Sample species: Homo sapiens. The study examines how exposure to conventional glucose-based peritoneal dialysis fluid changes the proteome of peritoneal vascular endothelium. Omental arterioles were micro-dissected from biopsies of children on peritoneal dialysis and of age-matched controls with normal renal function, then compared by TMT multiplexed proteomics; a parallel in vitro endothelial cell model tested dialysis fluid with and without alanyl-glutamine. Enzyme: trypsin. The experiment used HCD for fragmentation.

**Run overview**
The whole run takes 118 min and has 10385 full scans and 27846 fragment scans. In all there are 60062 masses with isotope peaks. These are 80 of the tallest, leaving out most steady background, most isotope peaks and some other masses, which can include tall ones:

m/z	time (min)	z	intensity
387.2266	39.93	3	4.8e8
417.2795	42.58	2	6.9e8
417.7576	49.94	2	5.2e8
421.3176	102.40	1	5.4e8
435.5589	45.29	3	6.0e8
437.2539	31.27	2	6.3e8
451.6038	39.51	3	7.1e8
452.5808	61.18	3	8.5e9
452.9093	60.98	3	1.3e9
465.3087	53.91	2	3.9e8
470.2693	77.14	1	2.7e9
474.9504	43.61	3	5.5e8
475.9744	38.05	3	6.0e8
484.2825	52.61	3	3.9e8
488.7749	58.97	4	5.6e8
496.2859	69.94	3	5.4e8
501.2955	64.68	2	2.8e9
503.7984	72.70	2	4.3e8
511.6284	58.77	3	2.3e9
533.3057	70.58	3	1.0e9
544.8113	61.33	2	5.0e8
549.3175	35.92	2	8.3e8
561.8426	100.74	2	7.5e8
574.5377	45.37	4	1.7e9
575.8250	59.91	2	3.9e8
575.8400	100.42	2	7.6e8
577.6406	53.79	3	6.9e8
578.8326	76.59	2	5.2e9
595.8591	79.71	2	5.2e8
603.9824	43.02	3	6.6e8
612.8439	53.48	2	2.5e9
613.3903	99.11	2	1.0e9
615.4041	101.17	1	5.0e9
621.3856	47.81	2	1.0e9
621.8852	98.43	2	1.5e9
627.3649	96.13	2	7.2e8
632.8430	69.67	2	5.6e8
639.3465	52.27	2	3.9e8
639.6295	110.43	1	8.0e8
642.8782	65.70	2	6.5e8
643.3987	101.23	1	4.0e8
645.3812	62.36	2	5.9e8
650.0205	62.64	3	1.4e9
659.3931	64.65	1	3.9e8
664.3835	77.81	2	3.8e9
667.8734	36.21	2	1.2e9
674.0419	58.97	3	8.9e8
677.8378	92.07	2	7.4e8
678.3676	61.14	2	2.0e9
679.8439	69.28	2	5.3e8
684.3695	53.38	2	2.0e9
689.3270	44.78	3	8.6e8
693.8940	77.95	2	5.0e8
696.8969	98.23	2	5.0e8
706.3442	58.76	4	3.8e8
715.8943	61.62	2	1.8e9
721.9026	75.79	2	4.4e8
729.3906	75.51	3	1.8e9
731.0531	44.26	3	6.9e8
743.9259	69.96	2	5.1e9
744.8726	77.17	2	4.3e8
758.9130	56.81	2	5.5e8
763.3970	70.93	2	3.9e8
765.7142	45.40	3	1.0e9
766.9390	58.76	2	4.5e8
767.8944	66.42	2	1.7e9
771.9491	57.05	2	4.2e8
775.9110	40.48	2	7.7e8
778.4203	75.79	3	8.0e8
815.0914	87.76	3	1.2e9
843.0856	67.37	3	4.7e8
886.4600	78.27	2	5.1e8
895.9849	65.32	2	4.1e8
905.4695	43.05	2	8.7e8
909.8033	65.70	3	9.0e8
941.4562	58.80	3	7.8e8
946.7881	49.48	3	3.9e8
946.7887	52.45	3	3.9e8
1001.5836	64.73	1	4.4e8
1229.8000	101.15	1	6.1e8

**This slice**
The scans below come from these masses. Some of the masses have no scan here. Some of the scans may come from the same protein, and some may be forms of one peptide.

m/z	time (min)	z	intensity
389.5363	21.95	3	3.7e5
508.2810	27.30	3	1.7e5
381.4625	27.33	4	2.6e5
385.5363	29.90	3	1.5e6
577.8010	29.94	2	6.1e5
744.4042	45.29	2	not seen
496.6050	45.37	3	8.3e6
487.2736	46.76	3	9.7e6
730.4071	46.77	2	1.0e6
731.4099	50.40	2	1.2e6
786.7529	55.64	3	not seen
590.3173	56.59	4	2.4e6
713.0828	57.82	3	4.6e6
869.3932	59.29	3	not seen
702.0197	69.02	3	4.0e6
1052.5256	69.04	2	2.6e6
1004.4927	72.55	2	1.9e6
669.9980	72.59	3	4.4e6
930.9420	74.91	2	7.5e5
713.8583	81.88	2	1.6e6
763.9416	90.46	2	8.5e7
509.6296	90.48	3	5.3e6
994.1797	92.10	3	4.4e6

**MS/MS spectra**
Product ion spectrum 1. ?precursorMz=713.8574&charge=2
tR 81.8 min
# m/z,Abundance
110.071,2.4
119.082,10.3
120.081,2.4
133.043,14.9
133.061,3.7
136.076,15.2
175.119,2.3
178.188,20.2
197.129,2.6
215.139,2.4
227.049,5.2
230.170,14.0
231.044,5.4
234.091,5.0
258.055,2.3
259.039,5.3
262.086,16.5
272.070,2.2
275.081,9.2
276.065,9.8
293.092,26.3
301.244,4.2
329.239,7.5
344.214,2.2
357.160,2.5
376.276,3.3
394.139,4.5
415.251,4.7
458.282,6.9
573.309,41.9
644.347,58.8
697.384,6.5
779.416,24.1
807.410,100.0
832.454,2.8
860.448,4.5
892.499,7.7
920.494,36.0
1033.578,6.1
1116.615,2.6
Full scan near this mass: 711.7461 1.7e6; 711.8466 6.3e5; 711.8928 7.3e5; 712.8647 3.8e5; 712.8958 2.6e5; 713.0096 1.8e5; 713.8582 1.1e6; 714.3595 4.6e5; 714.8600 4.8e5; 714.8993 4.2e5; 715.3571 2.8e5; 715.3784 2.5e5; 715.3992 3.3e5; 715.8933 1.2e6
Assignment: (+229.16)-VEDAYILTC(+57.02)N
Estimated probability: 0.99
Source protein: T-complex protein 1 subunit zeta (CCT6A, P40227)
Explained peaks: 133.04 immonium C(cam), 133.06 y1, 136.08 immonium Y, 197.13 internal LT-18, 215.14 internal LT, 230.17 cleaved tag, 234.09 internal TC(+57.02)-28, 262.09 internal TC(+57.02), 275.08 y2-18, 276.07 y2-17, 293.09 y2, 301.24 a1, 329.24 b1, 394.14 y3, 458.28 b2, 573.31 b3, 644.35 b4, 779.42 a5, 807.41 b5, 892.50 a6, 920.49 b6, 1033.58 b7, 1116.62 b8-18

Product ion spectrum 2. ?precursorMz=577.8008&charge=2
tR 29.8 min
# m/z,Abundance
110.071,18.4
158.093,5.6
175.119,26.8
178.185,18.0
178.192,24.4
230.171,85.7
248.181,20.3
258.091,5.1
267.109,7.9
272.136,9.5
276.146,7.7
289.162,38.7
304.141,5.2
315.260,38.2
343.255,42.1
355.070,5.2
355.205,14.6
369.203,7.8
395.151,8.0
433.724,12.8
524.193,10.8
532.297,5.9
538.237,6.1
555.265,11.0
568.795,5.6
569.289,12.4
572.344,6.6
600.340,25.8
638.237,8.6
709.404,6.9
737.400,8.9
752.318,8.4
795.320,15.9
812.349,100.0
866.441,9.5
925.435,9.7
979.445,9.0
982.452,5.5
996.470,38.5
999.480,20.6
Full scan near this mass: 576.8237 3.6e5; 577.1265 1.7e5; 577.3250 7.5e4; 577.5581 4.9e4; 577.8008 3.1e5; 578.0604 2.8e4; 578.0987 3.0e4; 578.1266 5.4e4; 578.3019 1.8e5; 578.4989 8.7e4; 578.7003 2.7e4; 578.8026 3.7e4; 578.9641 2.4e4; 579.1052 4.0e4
Assignment: (+229.16)-LPC(+57.02)HENR
Estimated probability: 0.98
Source protein: Isoform C of Fibulin-1 (FBLN1, P23142-4)
Explained peaks: 110.07 immonium H, 158.09 y1-17, 175.12 y1, 230.17 cleaved tag, 258.09 internal PC(+57.02), 267.11 internal HE, 272.14 y2-17, 289.16 y2, 315.26 a1, 343.26 b1, 369.20 b4^2, 395.15 internal PC(+57.02)H, 433.72 b5^2, 524.19 internal PC(+57.02)HE, 538.24 y4-17, 555.27 y4, 568.80 precursor-18^2, 569.29 precursor-17^2, 572.34 a3, 600.34 b3, 638.24 internal PC(+57.02)HEN, 709.40 a4, 737.40 b4, 795.32 y6-17, 812.35 y6, 866.44 b5

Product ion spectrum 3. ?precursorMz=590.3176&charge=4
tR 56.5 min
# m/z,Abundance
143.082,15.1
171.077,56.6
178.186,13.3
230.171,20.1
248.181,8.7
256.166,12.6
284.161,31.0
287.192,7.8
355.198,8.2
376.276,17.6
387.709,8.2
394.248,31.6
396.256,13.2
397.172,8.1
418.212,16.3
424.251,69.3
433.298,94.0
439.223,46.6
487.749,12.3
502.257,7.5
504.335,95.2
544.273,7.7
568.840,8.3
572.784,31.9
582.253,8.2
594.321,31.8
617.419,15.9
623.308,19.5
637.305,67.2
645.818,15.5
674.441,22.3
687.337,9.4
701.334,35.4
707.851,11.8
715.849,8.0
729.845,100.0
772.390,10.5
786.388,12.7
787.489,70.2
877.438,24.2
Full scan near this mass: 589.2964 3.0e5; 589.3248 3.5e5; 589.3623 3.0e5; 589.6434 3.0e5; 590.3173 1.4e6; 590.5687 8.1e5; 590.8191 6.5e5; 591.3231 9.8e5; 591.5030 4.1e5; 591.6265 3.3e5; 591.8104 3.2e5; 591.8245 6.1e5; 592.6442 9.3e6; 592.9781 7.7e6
Assignment: (+229.16)-GHP(+15.99)GP(+15.99)P(+15.99)GPP(+15.99)GEQGLP(+15.99)GLAGK(+229.16)
Estimated probability: 0.70
Source protein: Collagen alpha-1(V) chain (COL5A1, P20908), if the peptide is right
Explained peaks: 143.08 internal P(+15.99)G-28, 171.08 internal P(+15.99)G, 230.17 cleaved tag, 284.16 internal GLP(+15.99), 287.19 b1, 355.20 internal P(+15.99)GLA, 376.28 y1, 394.25 y6^2, 396.26 a2, 397.17 internal P(+15.99)GP(+15.99)P(+15.99), 424.25 b2, 433.30 y2, 439.22 b7^2, 487.75 b8^2, 504.34 y3, 544.27 b9^2, 572.78 b10^2, 582.25 internal PP(+15.99)GEQG, 594.32 b4, 617.42 y4, 637.31 b11^2, 674.44 y5, 701.33 b12^2, 729.85 b13^2, 786.39 b14^2, 787.49 y6, 877.44 b7

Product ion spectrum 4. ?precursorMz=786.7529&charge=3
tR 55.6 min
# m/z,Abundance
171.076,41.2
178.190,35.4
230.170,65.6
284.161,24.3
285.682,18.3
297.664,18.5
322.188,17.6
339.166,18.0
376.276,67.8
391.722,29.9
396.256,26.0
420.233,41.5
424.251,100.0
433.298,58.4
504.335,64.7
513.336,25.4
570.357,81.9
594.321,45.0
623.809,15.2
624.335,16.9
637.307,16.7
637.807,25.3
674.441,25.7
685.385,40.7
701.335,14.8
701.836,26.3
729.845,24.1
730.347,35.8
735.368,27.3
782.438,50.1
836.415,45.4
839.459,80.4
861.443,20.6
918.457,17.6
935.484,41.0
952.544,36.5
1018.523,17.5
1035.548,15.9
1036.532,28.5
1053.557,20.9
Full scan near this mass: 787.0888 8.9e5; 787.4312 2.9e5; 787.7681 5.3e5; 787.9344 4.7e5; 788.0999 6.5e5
Assignment: (+229.16)-GHP(+15.99)GPP(+15.99)GP(+15.99)P(+15.99)GEQGLP(+15.99)GLAGK(+229.16)
Estimated probability: 0.65
Source protein: Collagen alpha-1(V) chain (COL5A1, P20908), if the peptide is right
Explained peaks: 230.17 cleaved tag, 284.16 internal GLP(+15.99), 297.66 b4^2, 376.28 y1, 396.26 a2, 424.25 b2, 433.30 y2, 504.34 y3, 594.32 b4, 637.31 b11^2, 637.81 b11^2 M+1, 674.44 y5, 701.34 b12^2, 729.85 b13^2, 730.35 b13^2 M+1, 861.44 b7, 1036.53 y19^2

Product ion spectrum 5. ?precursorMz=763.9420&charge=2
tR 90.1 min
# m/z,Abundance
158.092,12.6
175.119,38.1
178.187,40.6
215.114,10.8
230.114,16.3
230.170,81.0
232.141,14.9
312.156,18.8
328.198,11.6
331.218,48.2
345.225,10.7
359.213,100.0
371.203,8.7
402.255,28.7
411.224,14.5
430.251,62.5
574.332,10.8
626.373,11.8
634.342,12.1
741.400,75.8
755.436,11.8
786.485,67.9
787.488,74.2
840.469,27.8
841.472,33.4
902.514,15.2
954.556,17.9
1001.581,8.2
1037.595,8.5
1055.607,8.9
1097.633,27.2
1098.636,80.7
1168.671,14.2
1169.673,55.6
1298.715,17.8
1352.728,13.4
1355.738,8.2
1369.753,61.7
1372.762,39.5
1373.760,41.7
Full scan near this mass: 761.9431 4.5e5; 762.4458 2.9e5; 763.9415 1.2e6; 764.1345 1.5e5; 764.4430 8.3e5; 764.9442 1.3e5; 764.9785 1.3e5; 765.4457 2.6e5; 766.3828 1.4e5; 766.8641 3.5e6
Assignment: (+229.16)-EAPVDVLTQIGR
Estimated probability: 0.99
Source protein: Voltage-gated monoatomic cation channel TMEM109 (TMEM109, Q9BVC6)
Explained peaks: 158.09 y1-17, 175.12 y1, 215.11 y2-17, 230.11 internal TQ, 230.17 cleaved tag, 232.14 y2, 312.16 internal PVD, 328.20 y3-17, 331.22 a1, 345.23 y3, 359.21 b1, 402.26 a2, 411.22 internal PVDV, 430.25 b2, 574.33 y5, 626.37 b4, 741.40 b5, 786.49 y7, 840.47 b6, 1097.63 y10, 1168.67 y11

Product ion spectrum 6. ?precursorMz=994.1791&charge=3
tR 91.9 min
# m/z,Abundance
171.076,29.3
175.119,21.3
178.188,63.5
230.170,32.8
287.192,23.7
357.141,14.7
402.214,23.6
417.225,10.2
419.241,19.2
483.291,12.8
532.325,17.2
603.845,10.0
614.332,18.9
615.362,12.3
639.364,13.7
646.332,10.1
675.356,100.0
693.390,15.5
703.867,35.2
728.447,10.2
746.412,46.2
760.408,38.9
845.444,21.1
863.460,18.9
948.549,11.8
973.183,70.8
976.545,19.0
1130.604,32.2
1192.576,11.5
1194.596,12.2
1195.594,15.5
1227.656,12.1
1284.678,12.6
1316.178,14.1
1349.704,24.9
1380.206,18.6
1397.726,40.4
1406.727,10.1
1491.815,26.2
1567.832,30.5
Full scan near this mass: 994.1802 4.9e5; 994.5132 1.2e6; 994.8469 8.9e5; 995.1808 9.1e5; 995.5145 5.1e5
Assignment: (+229.16)-GPP(+15.99)GRP(+15.99)GLP(+15.99)GADGLP(+15.99)GPP(+15.99)GTM(+15.99)LMLPFR
Estimated probability: 0.20
Next best: (+229.16)-GPP(+15.99)GRP(+15.99)GLP(+15.99)GADGLP(+15.99)GPP(+15.99)GTMLM(+15.99)LPFR - 0.15
Source protein: Collagen alpha-1(V) chain (COL5A1, P20908) (or a close relative), if the peptide is right
Explained peaks, assuming the first: 171.08 internal P(+15.99)G, 175.12 y1, 230.17 cleaved tag, 287.19 b1, 357.14 internal P(+15.99)GAD, 402.21 y3-17, 419.24 y3, 532.33 y4, 614.33 y11-64^2, 646.33 y11^2, 675.36 b12^2, 693.39 b5-17, 703.87 b13^2, 760.41 b14^2, 845.44 b16^2, 863.46 b7-17, 976.55 b8-17, 1130.60 y10-64, 1194.60 y10, 1195.59 y10 M+1, 1227.66 y11-64, 1284.68 y12-64, 1349.70 b12, 1397.73 y13-64, 1406.73 b13, 1567.83 y15-64

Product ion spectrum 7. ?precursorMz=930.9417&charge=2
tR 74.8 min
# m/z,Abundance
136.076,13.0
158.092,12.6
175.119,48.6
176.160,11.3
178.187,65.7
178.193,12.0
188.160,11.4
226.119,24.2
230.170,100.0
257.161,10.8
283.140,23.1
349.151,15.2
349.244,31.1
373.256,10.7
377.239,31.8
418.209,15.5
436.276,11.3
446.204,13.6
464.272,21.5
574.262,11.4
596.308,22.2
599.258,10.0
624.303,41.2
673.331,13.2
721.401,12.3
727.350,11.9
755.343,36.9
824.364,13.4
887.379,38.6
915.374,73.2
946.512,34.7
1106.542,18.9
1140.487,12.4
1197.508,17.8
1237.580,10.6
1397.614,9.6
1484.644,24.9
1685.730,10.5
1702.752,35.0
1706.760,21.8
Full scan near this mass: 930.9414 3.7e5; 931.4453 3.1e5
Assignment: (+229.16)-FSC(+57.02)MC(+57.02)PQGYQVVR
Estimated probability: 0.99
Source protein: EGF-containing fibulin-like extracellular matrix protein 1 (EFEMP1, Q12805)
Explained peaks: 136.08 immonium Y, 158.09 y1-17, 175.12 y1, 226.12 internal PQ, 230.17 cleaved tag, 257.16 y2-17, 283.14 internal PQG, 349.15 internal QGY, 349.24 a1, 373.26 y3, 377.24 b1, 436.28 a2, 446.20 internal PQGY, 464.27 b2, 574.26 internal PQGYQ, 596.31 a3, 624.30 b3, 673.33 internal PQGYQV, 721.40 y6, 727.35 a4, 755.34 b4, 887.38 a5, 915.37 b5, 946.51 y8, 1106.54 y9, 1140.49 b7, 1197.51 b8, 1237.58 y10, 1397.61 y11, 1484.64 y12

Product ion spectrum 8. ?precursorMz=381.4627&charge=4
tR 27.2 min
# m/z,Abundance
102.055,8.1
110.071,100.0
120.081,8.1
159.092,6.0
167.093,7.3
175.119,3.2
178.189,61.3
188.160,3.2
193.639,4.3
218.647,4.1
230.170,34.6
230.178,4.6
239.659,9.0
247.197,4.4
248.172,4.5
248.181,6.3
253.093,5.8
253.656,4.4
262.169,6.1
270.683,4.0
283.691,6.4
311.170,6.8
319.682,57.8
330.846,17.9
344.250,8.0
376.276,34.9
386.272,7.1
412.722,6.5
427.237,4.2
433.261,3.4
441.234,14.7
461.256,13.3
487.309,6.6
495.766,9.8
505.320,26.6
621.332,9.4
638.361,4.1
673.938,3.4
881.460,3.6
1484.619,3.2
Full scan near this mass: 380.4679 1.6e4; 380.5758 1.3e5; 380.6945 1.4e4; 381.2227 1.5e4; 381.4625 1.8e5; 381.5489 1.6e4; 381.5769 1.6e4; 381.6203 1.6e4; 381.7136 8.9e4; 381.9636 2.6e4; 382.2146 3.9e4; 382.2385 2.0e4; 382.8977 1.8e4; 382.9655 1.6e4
Assignment: (+229.16)-RHDWGHEK(+229.16)
Estimated probability: 0.99
Source protein: Kininogen-1 (KNG1, P01042)
Explained peaks: 102.06 immonium E, 110.07 immonium H, 159.09 immonium W, 193.64 b1^2, 230.17 cleaved tag, 253.09 internal HD, 253.66 b2-17^2, 262.17 b2^2, 311.17 b3-17^2, 319.68 b3^2, 376.28 y1, 386.27 b1, 412.72 b4^2, 441.23 b5^2, 487.31 y2-18, 505.32 y2, 621.33 b3-17, 638.36 b3, 881.46 b5

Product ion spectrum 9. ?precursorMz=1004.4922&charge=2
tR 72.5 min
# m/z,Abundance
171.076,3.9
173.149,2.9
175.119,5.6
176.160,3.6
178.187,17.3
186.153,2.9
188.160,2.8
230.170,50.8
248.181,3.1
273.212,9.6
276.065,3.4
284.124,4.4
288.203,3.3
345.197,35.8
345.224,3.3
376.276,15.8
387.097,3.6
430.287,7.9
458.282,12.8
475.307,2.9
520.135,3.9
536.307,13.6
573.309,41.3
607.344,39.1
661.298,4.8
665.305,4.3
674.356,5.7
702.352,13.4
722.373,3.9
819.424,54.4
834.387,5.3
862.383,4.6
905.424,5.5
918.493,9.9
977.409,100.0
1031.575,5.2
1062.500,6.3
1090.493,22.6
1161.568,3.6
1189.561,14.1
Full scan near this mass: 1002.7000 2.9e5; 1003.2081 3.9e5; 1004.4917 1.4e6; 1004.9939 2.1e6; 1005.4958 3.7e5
Assignment: (+229.16)-DIDEC(+57.02)DIVPDAC(+57.02)K(+229.16)
Estimated probability: 0.99
Source protein: EGF-containing fibulin-like extracellular matrix protein 1 (EFEMP1, Q12805)
Explained peaks: 230.17 cleaved tag, 276.07 internal C(+57.02)D, 284.12 internal PDA, 345.20 b1, 376.28 y1, 430.29 a2, 458.28 b2, 520.14 internal DEC(+57.02)D, 536.31 y2, 573.31 b3, 607.34 y3, 674.36 a4, 702.35 b4, 722.37 y4, 819.42 y5, 834.39 a5, 862.38 b5, 918.49 y6, 977.41 b6, 1031.58 y7, 1062.50 a7, 1090.49 b7, 1161.57 a8, 1189.56 b8

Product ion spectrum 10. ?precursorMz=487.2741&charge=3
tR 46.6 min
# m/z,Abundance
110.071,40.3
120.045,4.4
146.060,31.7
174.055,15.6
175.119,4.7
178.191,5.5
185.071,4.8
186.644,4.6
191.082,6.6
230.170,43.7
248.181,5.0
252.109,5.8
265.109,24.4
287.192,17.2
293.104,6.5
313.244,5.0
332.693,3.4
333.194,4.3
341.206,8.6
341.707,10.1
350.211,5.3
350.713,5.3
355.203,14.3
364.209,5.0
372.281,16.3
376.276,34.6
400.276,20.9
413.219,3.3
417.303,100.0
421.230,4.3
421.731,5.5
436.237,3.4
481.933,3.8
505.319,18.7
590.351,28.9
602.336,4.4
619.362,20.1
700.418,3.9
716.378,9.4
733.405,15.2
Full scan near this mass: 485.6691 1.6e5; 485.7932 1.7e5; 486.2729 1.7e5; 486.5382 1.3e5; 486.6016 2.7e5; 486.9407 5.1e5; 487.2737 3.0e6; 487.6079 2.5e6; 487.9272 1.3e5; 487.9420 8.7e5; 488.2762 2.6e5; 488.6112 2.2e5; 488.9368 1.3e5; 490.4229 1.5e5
Assignment: (+229.16)-GIW(+3.99)HNNEK(+229.16)
Estimated probability: 0.90
Source protein: Creatine kinase U-type, mitochondrial (CKMT1A, P12532)
Explained peaks: 110.07 immonium H, 230.17 cleaved tag, 252.11 internal HN, 287.19 b1, 355.20 b4-18^2, 364.21 b4^2, 372.28 a2, 376.28 y1, 400.28 b2, 421.23 b5^2, 505.32 y2, 590.35 b3, 602.34 y3-17, 619.36 y3, 716.38 y4-17, 733.41 y4

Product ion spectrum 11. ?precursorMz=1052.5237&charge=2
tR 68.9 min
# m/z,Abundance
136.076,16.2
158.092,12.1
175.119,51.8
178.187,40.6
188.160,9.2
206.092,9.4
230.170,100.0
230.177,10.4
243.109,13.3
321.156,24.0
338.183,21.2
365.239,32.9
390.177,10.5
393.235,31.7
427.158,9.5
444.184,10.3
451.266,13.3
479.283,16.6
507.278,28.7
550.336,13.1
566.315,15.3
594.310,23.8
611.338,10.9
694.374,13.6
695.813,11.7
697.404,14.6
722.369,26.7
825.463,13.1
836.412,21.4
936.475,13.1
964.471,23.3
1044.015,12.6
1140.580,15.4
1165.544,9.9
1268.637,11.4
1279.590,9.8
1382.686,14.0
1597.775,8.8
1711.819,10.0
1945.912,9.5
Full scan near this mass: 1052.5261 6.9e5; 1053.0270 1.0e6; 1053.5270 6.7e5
Assignment: (+229.16)-YNSQNQSNNQFVLYR
Estimated probability: 0.99
Source protein: Kininogen-1 (KNG1, P01042)
Explained peaks: 136.08 immonium Y, 158.09 y1-17, 175.12 y1, 230.17 cleaved tag, 243.11 internal QN, 321.16 y2-17, 338.18 y2, 365.24 a1, 390.18 internal NQF, 393.24 b1, 444.18 internal NSQN, 451.27 y3, 479.28 a2, 507.28 b2, 550.34 y4, 566.32 a3, 594.31 b3, 694.37 a4, 697.40 y5, 722.37 b4, 825.46 y6, 836.41 b5, 936.48 a6, 964.47 b6, 1044.02 precursor-17^2, 1140.58 y9, 1165.54 b8, 1268.64 y10, 1279.59 b9, 1382.69 y11, 1597.78 y13, 1711.82 y14

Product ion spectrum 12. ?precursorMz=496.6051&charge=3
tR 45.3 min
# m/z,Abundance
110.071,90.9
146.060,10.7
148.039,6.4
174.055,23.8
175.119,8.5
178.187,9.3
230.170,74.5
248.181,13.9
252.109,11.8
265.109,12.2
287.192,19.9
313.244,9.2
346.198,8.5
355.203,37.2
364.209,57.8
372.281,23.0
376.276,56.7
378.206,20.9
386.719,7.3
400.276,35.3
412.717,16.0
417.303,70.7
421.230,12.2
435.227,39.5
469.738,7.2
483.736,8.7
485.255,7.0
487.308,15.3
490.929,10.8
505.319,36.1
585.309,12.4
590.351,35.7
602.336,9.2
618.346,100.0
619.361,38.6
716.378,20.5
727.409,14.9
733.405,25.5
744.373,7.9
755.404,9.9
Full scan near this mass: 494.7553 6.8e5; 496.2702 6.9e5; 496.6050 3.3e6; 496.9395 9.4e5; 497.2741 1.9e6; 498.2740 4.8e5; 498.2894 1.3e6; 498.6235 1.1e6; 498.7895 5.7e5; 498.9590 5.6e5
Compared with scan 10, the neutral mass is about 27.99 Da heavier. Recurring here: that scan's b1, b2, y1, y2, y3 and y4. Moved by the same mass, divided by the ion's charge: scan 10's b3 to 618.35, b4^2 to 378.21, b5^2 to 435.23.
Assignment: (+229.16)-GIW(+31.99)HNNEK(+229.16)
Estimated probability: 0.90
Source protein: Creatine kinase U-type, mitochondrial (CKMT1A, P12532)
Explained peaks: 110.07 immonium H, 230.17 cleaved tag, 252.11 internal HN, 287.19 b1, 372.28 a2, 376.28 y1, 378.21 b4^2, 400.28 b2, 435.23 b5^2, 483.74 b6-17^2, 487.31 y2-18, 490.93 precursor-17^3, 505.32 y2, 590.35 a3, 602.34 y3-17, 618.35 b3, 619.36 y3, 716.38 y4-17, 727.41 a4, 733.41 y4, 755.40 b4

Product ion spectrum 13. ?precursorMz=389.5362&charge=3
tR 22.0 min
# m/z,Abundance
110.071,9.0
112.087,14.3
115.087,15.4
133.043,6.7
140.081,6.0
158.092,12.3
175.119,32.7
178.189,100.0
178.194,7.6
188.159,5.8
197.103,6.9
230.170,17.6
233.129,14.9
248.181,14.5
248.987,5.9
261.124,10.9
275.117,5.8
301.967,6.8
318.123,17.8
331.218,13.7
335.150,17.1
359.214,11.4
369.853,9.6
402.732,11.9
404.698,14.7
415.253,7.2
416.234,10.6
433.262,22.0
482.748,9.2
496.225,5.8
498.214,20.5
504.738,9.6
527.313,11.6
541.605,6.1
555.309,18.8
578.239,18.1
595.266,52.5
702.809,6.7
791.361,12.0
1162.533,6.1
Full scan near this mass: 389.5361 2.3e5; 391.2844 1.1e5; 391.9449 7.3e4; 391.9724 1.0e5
Assignment: (+229.16)-EGRPYC(+57.02)R
Estimated probability: 0.99
Source protein: Transforming growth factor beta-1-induced transcript 1 protein (TGFB1I1, O43294)
Explained peaks: 112.09 immonium R-17, 133.04 immonium C(cam), 158.09 y1-17, 175.12 y1, 230.17 cleaved tag, 233.13 internal PY-28, 261.12 internal PY, 318.12 y2-17, 331.22 a1, 335.15 y2, 359.21 b1, 404.70 y6^2, 416.23 b2, 498.21 y3, 555.31 b3-17, 578.24 y4-17, 595.27 y4, 791.36 y6-17

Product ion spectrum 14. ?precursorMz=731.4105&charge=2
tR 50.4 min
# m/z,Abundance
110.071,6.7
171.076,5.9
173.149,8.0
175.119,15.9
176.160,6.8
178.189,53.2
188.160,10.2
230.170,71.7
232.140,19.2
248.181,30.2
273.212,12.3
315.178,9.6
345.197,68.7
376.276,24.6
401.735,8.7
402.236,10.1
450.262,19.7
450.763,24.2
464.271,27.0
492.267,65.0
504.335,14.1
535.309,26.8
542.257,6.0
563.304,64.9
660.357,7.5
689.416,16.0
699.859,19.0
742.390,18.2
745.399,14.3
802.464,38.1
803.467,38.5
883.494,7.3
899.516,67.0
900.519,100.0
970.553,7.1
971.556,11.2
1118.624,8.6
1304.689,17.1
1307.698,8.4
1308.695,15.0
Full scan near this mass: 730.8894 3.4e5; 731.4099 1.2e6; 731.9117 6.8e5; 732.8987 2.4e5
Assignment: (+229.16)-DFAPP(+15.99)GQQK(+229.16)
Estimated probability: 0.90
Source protein: Voltage-gated monoatomic cation channel TMEM109 (TMEM109, Q9BVC6)
Explained peaks: 171.08 internal P(+15.99)G, 230.17 cleaved tag, 345.20 b1, 376.28 y1, 401.74 y5^2, 450.26 y6^2, 464.27 a2, 492.27 b2, 504.34 y2, 535.31 a3, 563.30 b3, 660.36 b4, 689.42 y4, 802.46 y5, 803.47 y5 M+1, 899.52 y6, 970.55 y7

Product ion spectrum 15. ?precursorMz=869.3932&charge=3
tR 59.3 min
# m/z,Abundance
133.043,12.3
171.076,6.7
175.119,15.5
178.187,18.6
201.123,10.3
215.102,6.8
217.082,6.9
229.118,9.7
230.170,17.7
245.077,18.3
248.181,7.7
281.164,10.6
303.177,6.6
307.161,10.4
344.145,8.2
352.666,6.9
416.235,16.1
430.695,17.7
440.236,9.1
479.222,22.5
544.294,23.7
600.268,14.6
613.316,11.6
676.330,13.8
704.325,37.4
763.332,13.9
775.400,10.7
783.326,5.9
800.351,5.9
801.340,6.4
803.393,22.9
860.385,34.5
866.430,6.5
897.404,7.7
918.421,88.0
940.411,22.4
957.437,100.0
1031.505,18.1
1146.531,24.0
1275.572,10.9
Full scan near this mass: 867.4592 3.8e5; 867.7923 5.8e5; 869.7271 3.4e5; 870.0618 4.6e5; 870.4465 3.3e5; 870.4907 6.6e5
Assignment: (+229.16)-GEQC(+57.02)VDIDEC(+57.02)TIPPYC(+57.02)HQR
Estimated probability: 0.99
Source protein: EGF-containing fibulin-like extracellular matrix protein 1 (EFEMP1, Q12805)
Explained peaks: 133.04 immonium C(cam), 175.12 y1, 201.12 internal DI-28, 215.10 internal VD, 217.08 internal DE-28, 229.12 internal DI, 230.17 cleaved tag, 245.08 internal DE, 303.18 y2, 344.15 internal DID, 416.24 b2, 430.70 y6^2, 440.24 y3, 479.22 y7^2, 544.29 b3, 600.27 y4, 676.33 a4, 704.33 b4, 763.33 y5, 775.40 a5, 783.33 internal PPYC(+57.02)HQ, 803.39 b5, 860.39 y6, 918.42 b6, 940.41 y7-17, 957.44 y7, 1031.51 b7, 1146.53 b8, 1275.57 b9

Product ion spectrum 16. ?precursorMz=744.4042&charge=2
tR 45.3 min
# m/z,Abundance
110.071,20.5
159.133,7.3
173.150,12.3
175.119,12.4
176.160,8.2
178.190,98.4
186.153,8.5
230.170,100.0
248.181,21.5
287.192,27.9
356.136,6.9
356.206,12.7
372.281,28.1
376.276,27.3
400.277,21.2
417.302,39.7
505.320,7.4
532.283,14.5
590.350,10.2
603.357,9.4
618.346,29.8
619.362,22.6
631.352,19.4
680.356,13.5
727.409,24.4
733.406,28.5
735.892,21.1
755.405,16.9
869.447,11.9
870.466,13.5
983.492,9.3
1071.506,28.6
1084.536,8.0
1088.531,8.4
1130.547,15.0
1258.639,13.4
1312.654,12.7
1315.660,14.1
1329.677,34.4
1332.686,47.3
Same neutral mass as scan 12, at another charge and at about the same time. Recurring here: that scan's b1, b2, b3, b4, y1, y2, y3 and y4.
Assignment: (+229.16)-GIW(+31.99)HNNEK(+229.16)
Estimated probability: 0.90
Source protein: Creatine kinase U-type, mitochondrial (CKMT1A, P12532)
Explained peaks: 110.07 immonium H, 230.17 cleaved tag, 287.19 b1, 372.28 a2, 376.28 y1, 400.28 b2, 505.32 y2, 590.35 a3, 618.35 b3, 619.36 y3, 727.41 a4, 733.41 y4, 735.89 precursor-17^2, 755.41 b4, 869.45 b5, 870.47 y5, 983.49 b6, 1071.51 y6-17, 1088.53 y6

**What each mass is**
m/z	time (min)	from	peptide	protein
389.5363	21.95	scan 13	(+229.16)-EGRPYC(+57.02)R	TGFB1I1
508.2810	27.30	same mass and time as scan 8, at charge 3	(+229.16)-RHDWGHEK(+229.16)	KNG1
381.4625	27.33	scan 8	(+229.16)-RHDWGHEK(+229.16)	KNG1
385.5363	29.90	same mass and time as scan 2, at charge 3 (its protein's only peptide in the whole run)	(+229.16)-LPC(+57.02)HENR	FBLN1 (rests on one peptide)
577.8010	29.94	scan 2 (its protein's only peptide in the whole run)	(+229.16)-LPC(+57.02)HENR	FBLN1 (rests on one peptide)
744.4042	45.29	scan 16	(+229.16)-GIW(+31.99)HNNEK(+229.16)	CKMT1A
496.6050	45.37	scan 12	(+229.16)-GIW(+31.99)HNNEK(+229.16)	CKMT1A
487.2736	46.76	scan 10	(+229.16)-GIW(+3.99)HNNEK(+229.16)	CKMT1A
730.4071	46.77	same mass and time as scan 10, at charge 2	(+229.16)-GIW(+3.99)HNNEK(+229.16)	CKMT1A
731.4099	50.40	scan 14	(+229.16)-DFAPP(+15.99)GQQK(+229.16)	TMEM109
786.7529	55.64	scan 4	(+229.16)-GHP(+15.99)GPP(+15.99)GP(+15.99)P(+15.99)GEQGLP(+15.99)GLAGK(+229.16) (uncertain)	COL5A1, if the peptide is right
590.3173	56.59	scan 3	(+229.16)-GHP(+15.99)GP(+15.99)P(+15.99)GPP(+15.99)GEQGLP(+15.99)GLAGK(+229.16) (uncertain)	COL5A1, if the peptide is right
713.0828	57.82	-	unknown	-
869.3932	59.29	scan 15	(+229.16)-GEQC(+57.02)VDIDEC(+57.02)TIPPYC(+57.02)HQR	EFEMP1
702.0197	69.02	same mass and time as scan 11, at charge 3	(+229.16)-YNSQNQSNNQFVLYR	KNG1
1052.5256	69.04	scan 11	(+229.16)-YNSQNQSNNQFVLYR	KNG1
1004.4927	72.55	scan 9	(+229.16)-DIDEC(+57.02)DIVPDAC(+57.02)K(+229.16)	EFEMP1
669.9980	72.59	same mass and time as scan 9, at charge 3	(+229.16)-DIDEC(+57.02)DIVPDAC(+57.02)K(+229.16)	EFEMP1
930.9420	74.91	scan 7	(+229.16)-FSC(+57.02)MC(+57.02)PQGYQVVR	EFEMP1
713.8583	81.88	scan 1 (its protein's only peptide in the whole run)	(+229.16)-VEDAYILTC(+57.02)N	CCT6A (rests on one peptide)
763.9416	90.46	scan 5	(+229.16)-EAPVDVLTQIGR	TMEM109
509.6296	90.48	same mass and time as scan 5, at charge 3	(+229.16)-EAPVDVLTQIGR	TMEM109
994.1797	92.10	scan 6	(+229.16)-GPP(+15.99)GRP(+15.99)GLP(+15.99)GADGLP(+15.99)GPP(+15.99)GTM(+15.99)LMLPFR (only a guess)	COL5A1 (or a close relative), if the peptide is right

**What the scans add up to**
- Scans 5 and 14: 2 peptides of Voltage-gated monoatomic cation channel TMEM109 (TMEM109, Q9BVC6). These scans cover residues 38-46 and 48-59 of its 243 residues.
- Scans 7, 9 and 15: 3 peptides of EGF-containing fibulin-like extracellular matrix protein 1 (EFEMP1, Q12805). These scans cover residues 44-56, 209-227 and 316-328 of its 493 residues.
- Scans 8 and 11: 2 peptides of Kininogen-1 (KNG1, P01042). These scans cover residues 44-58 and 428-435 of its 644 residues.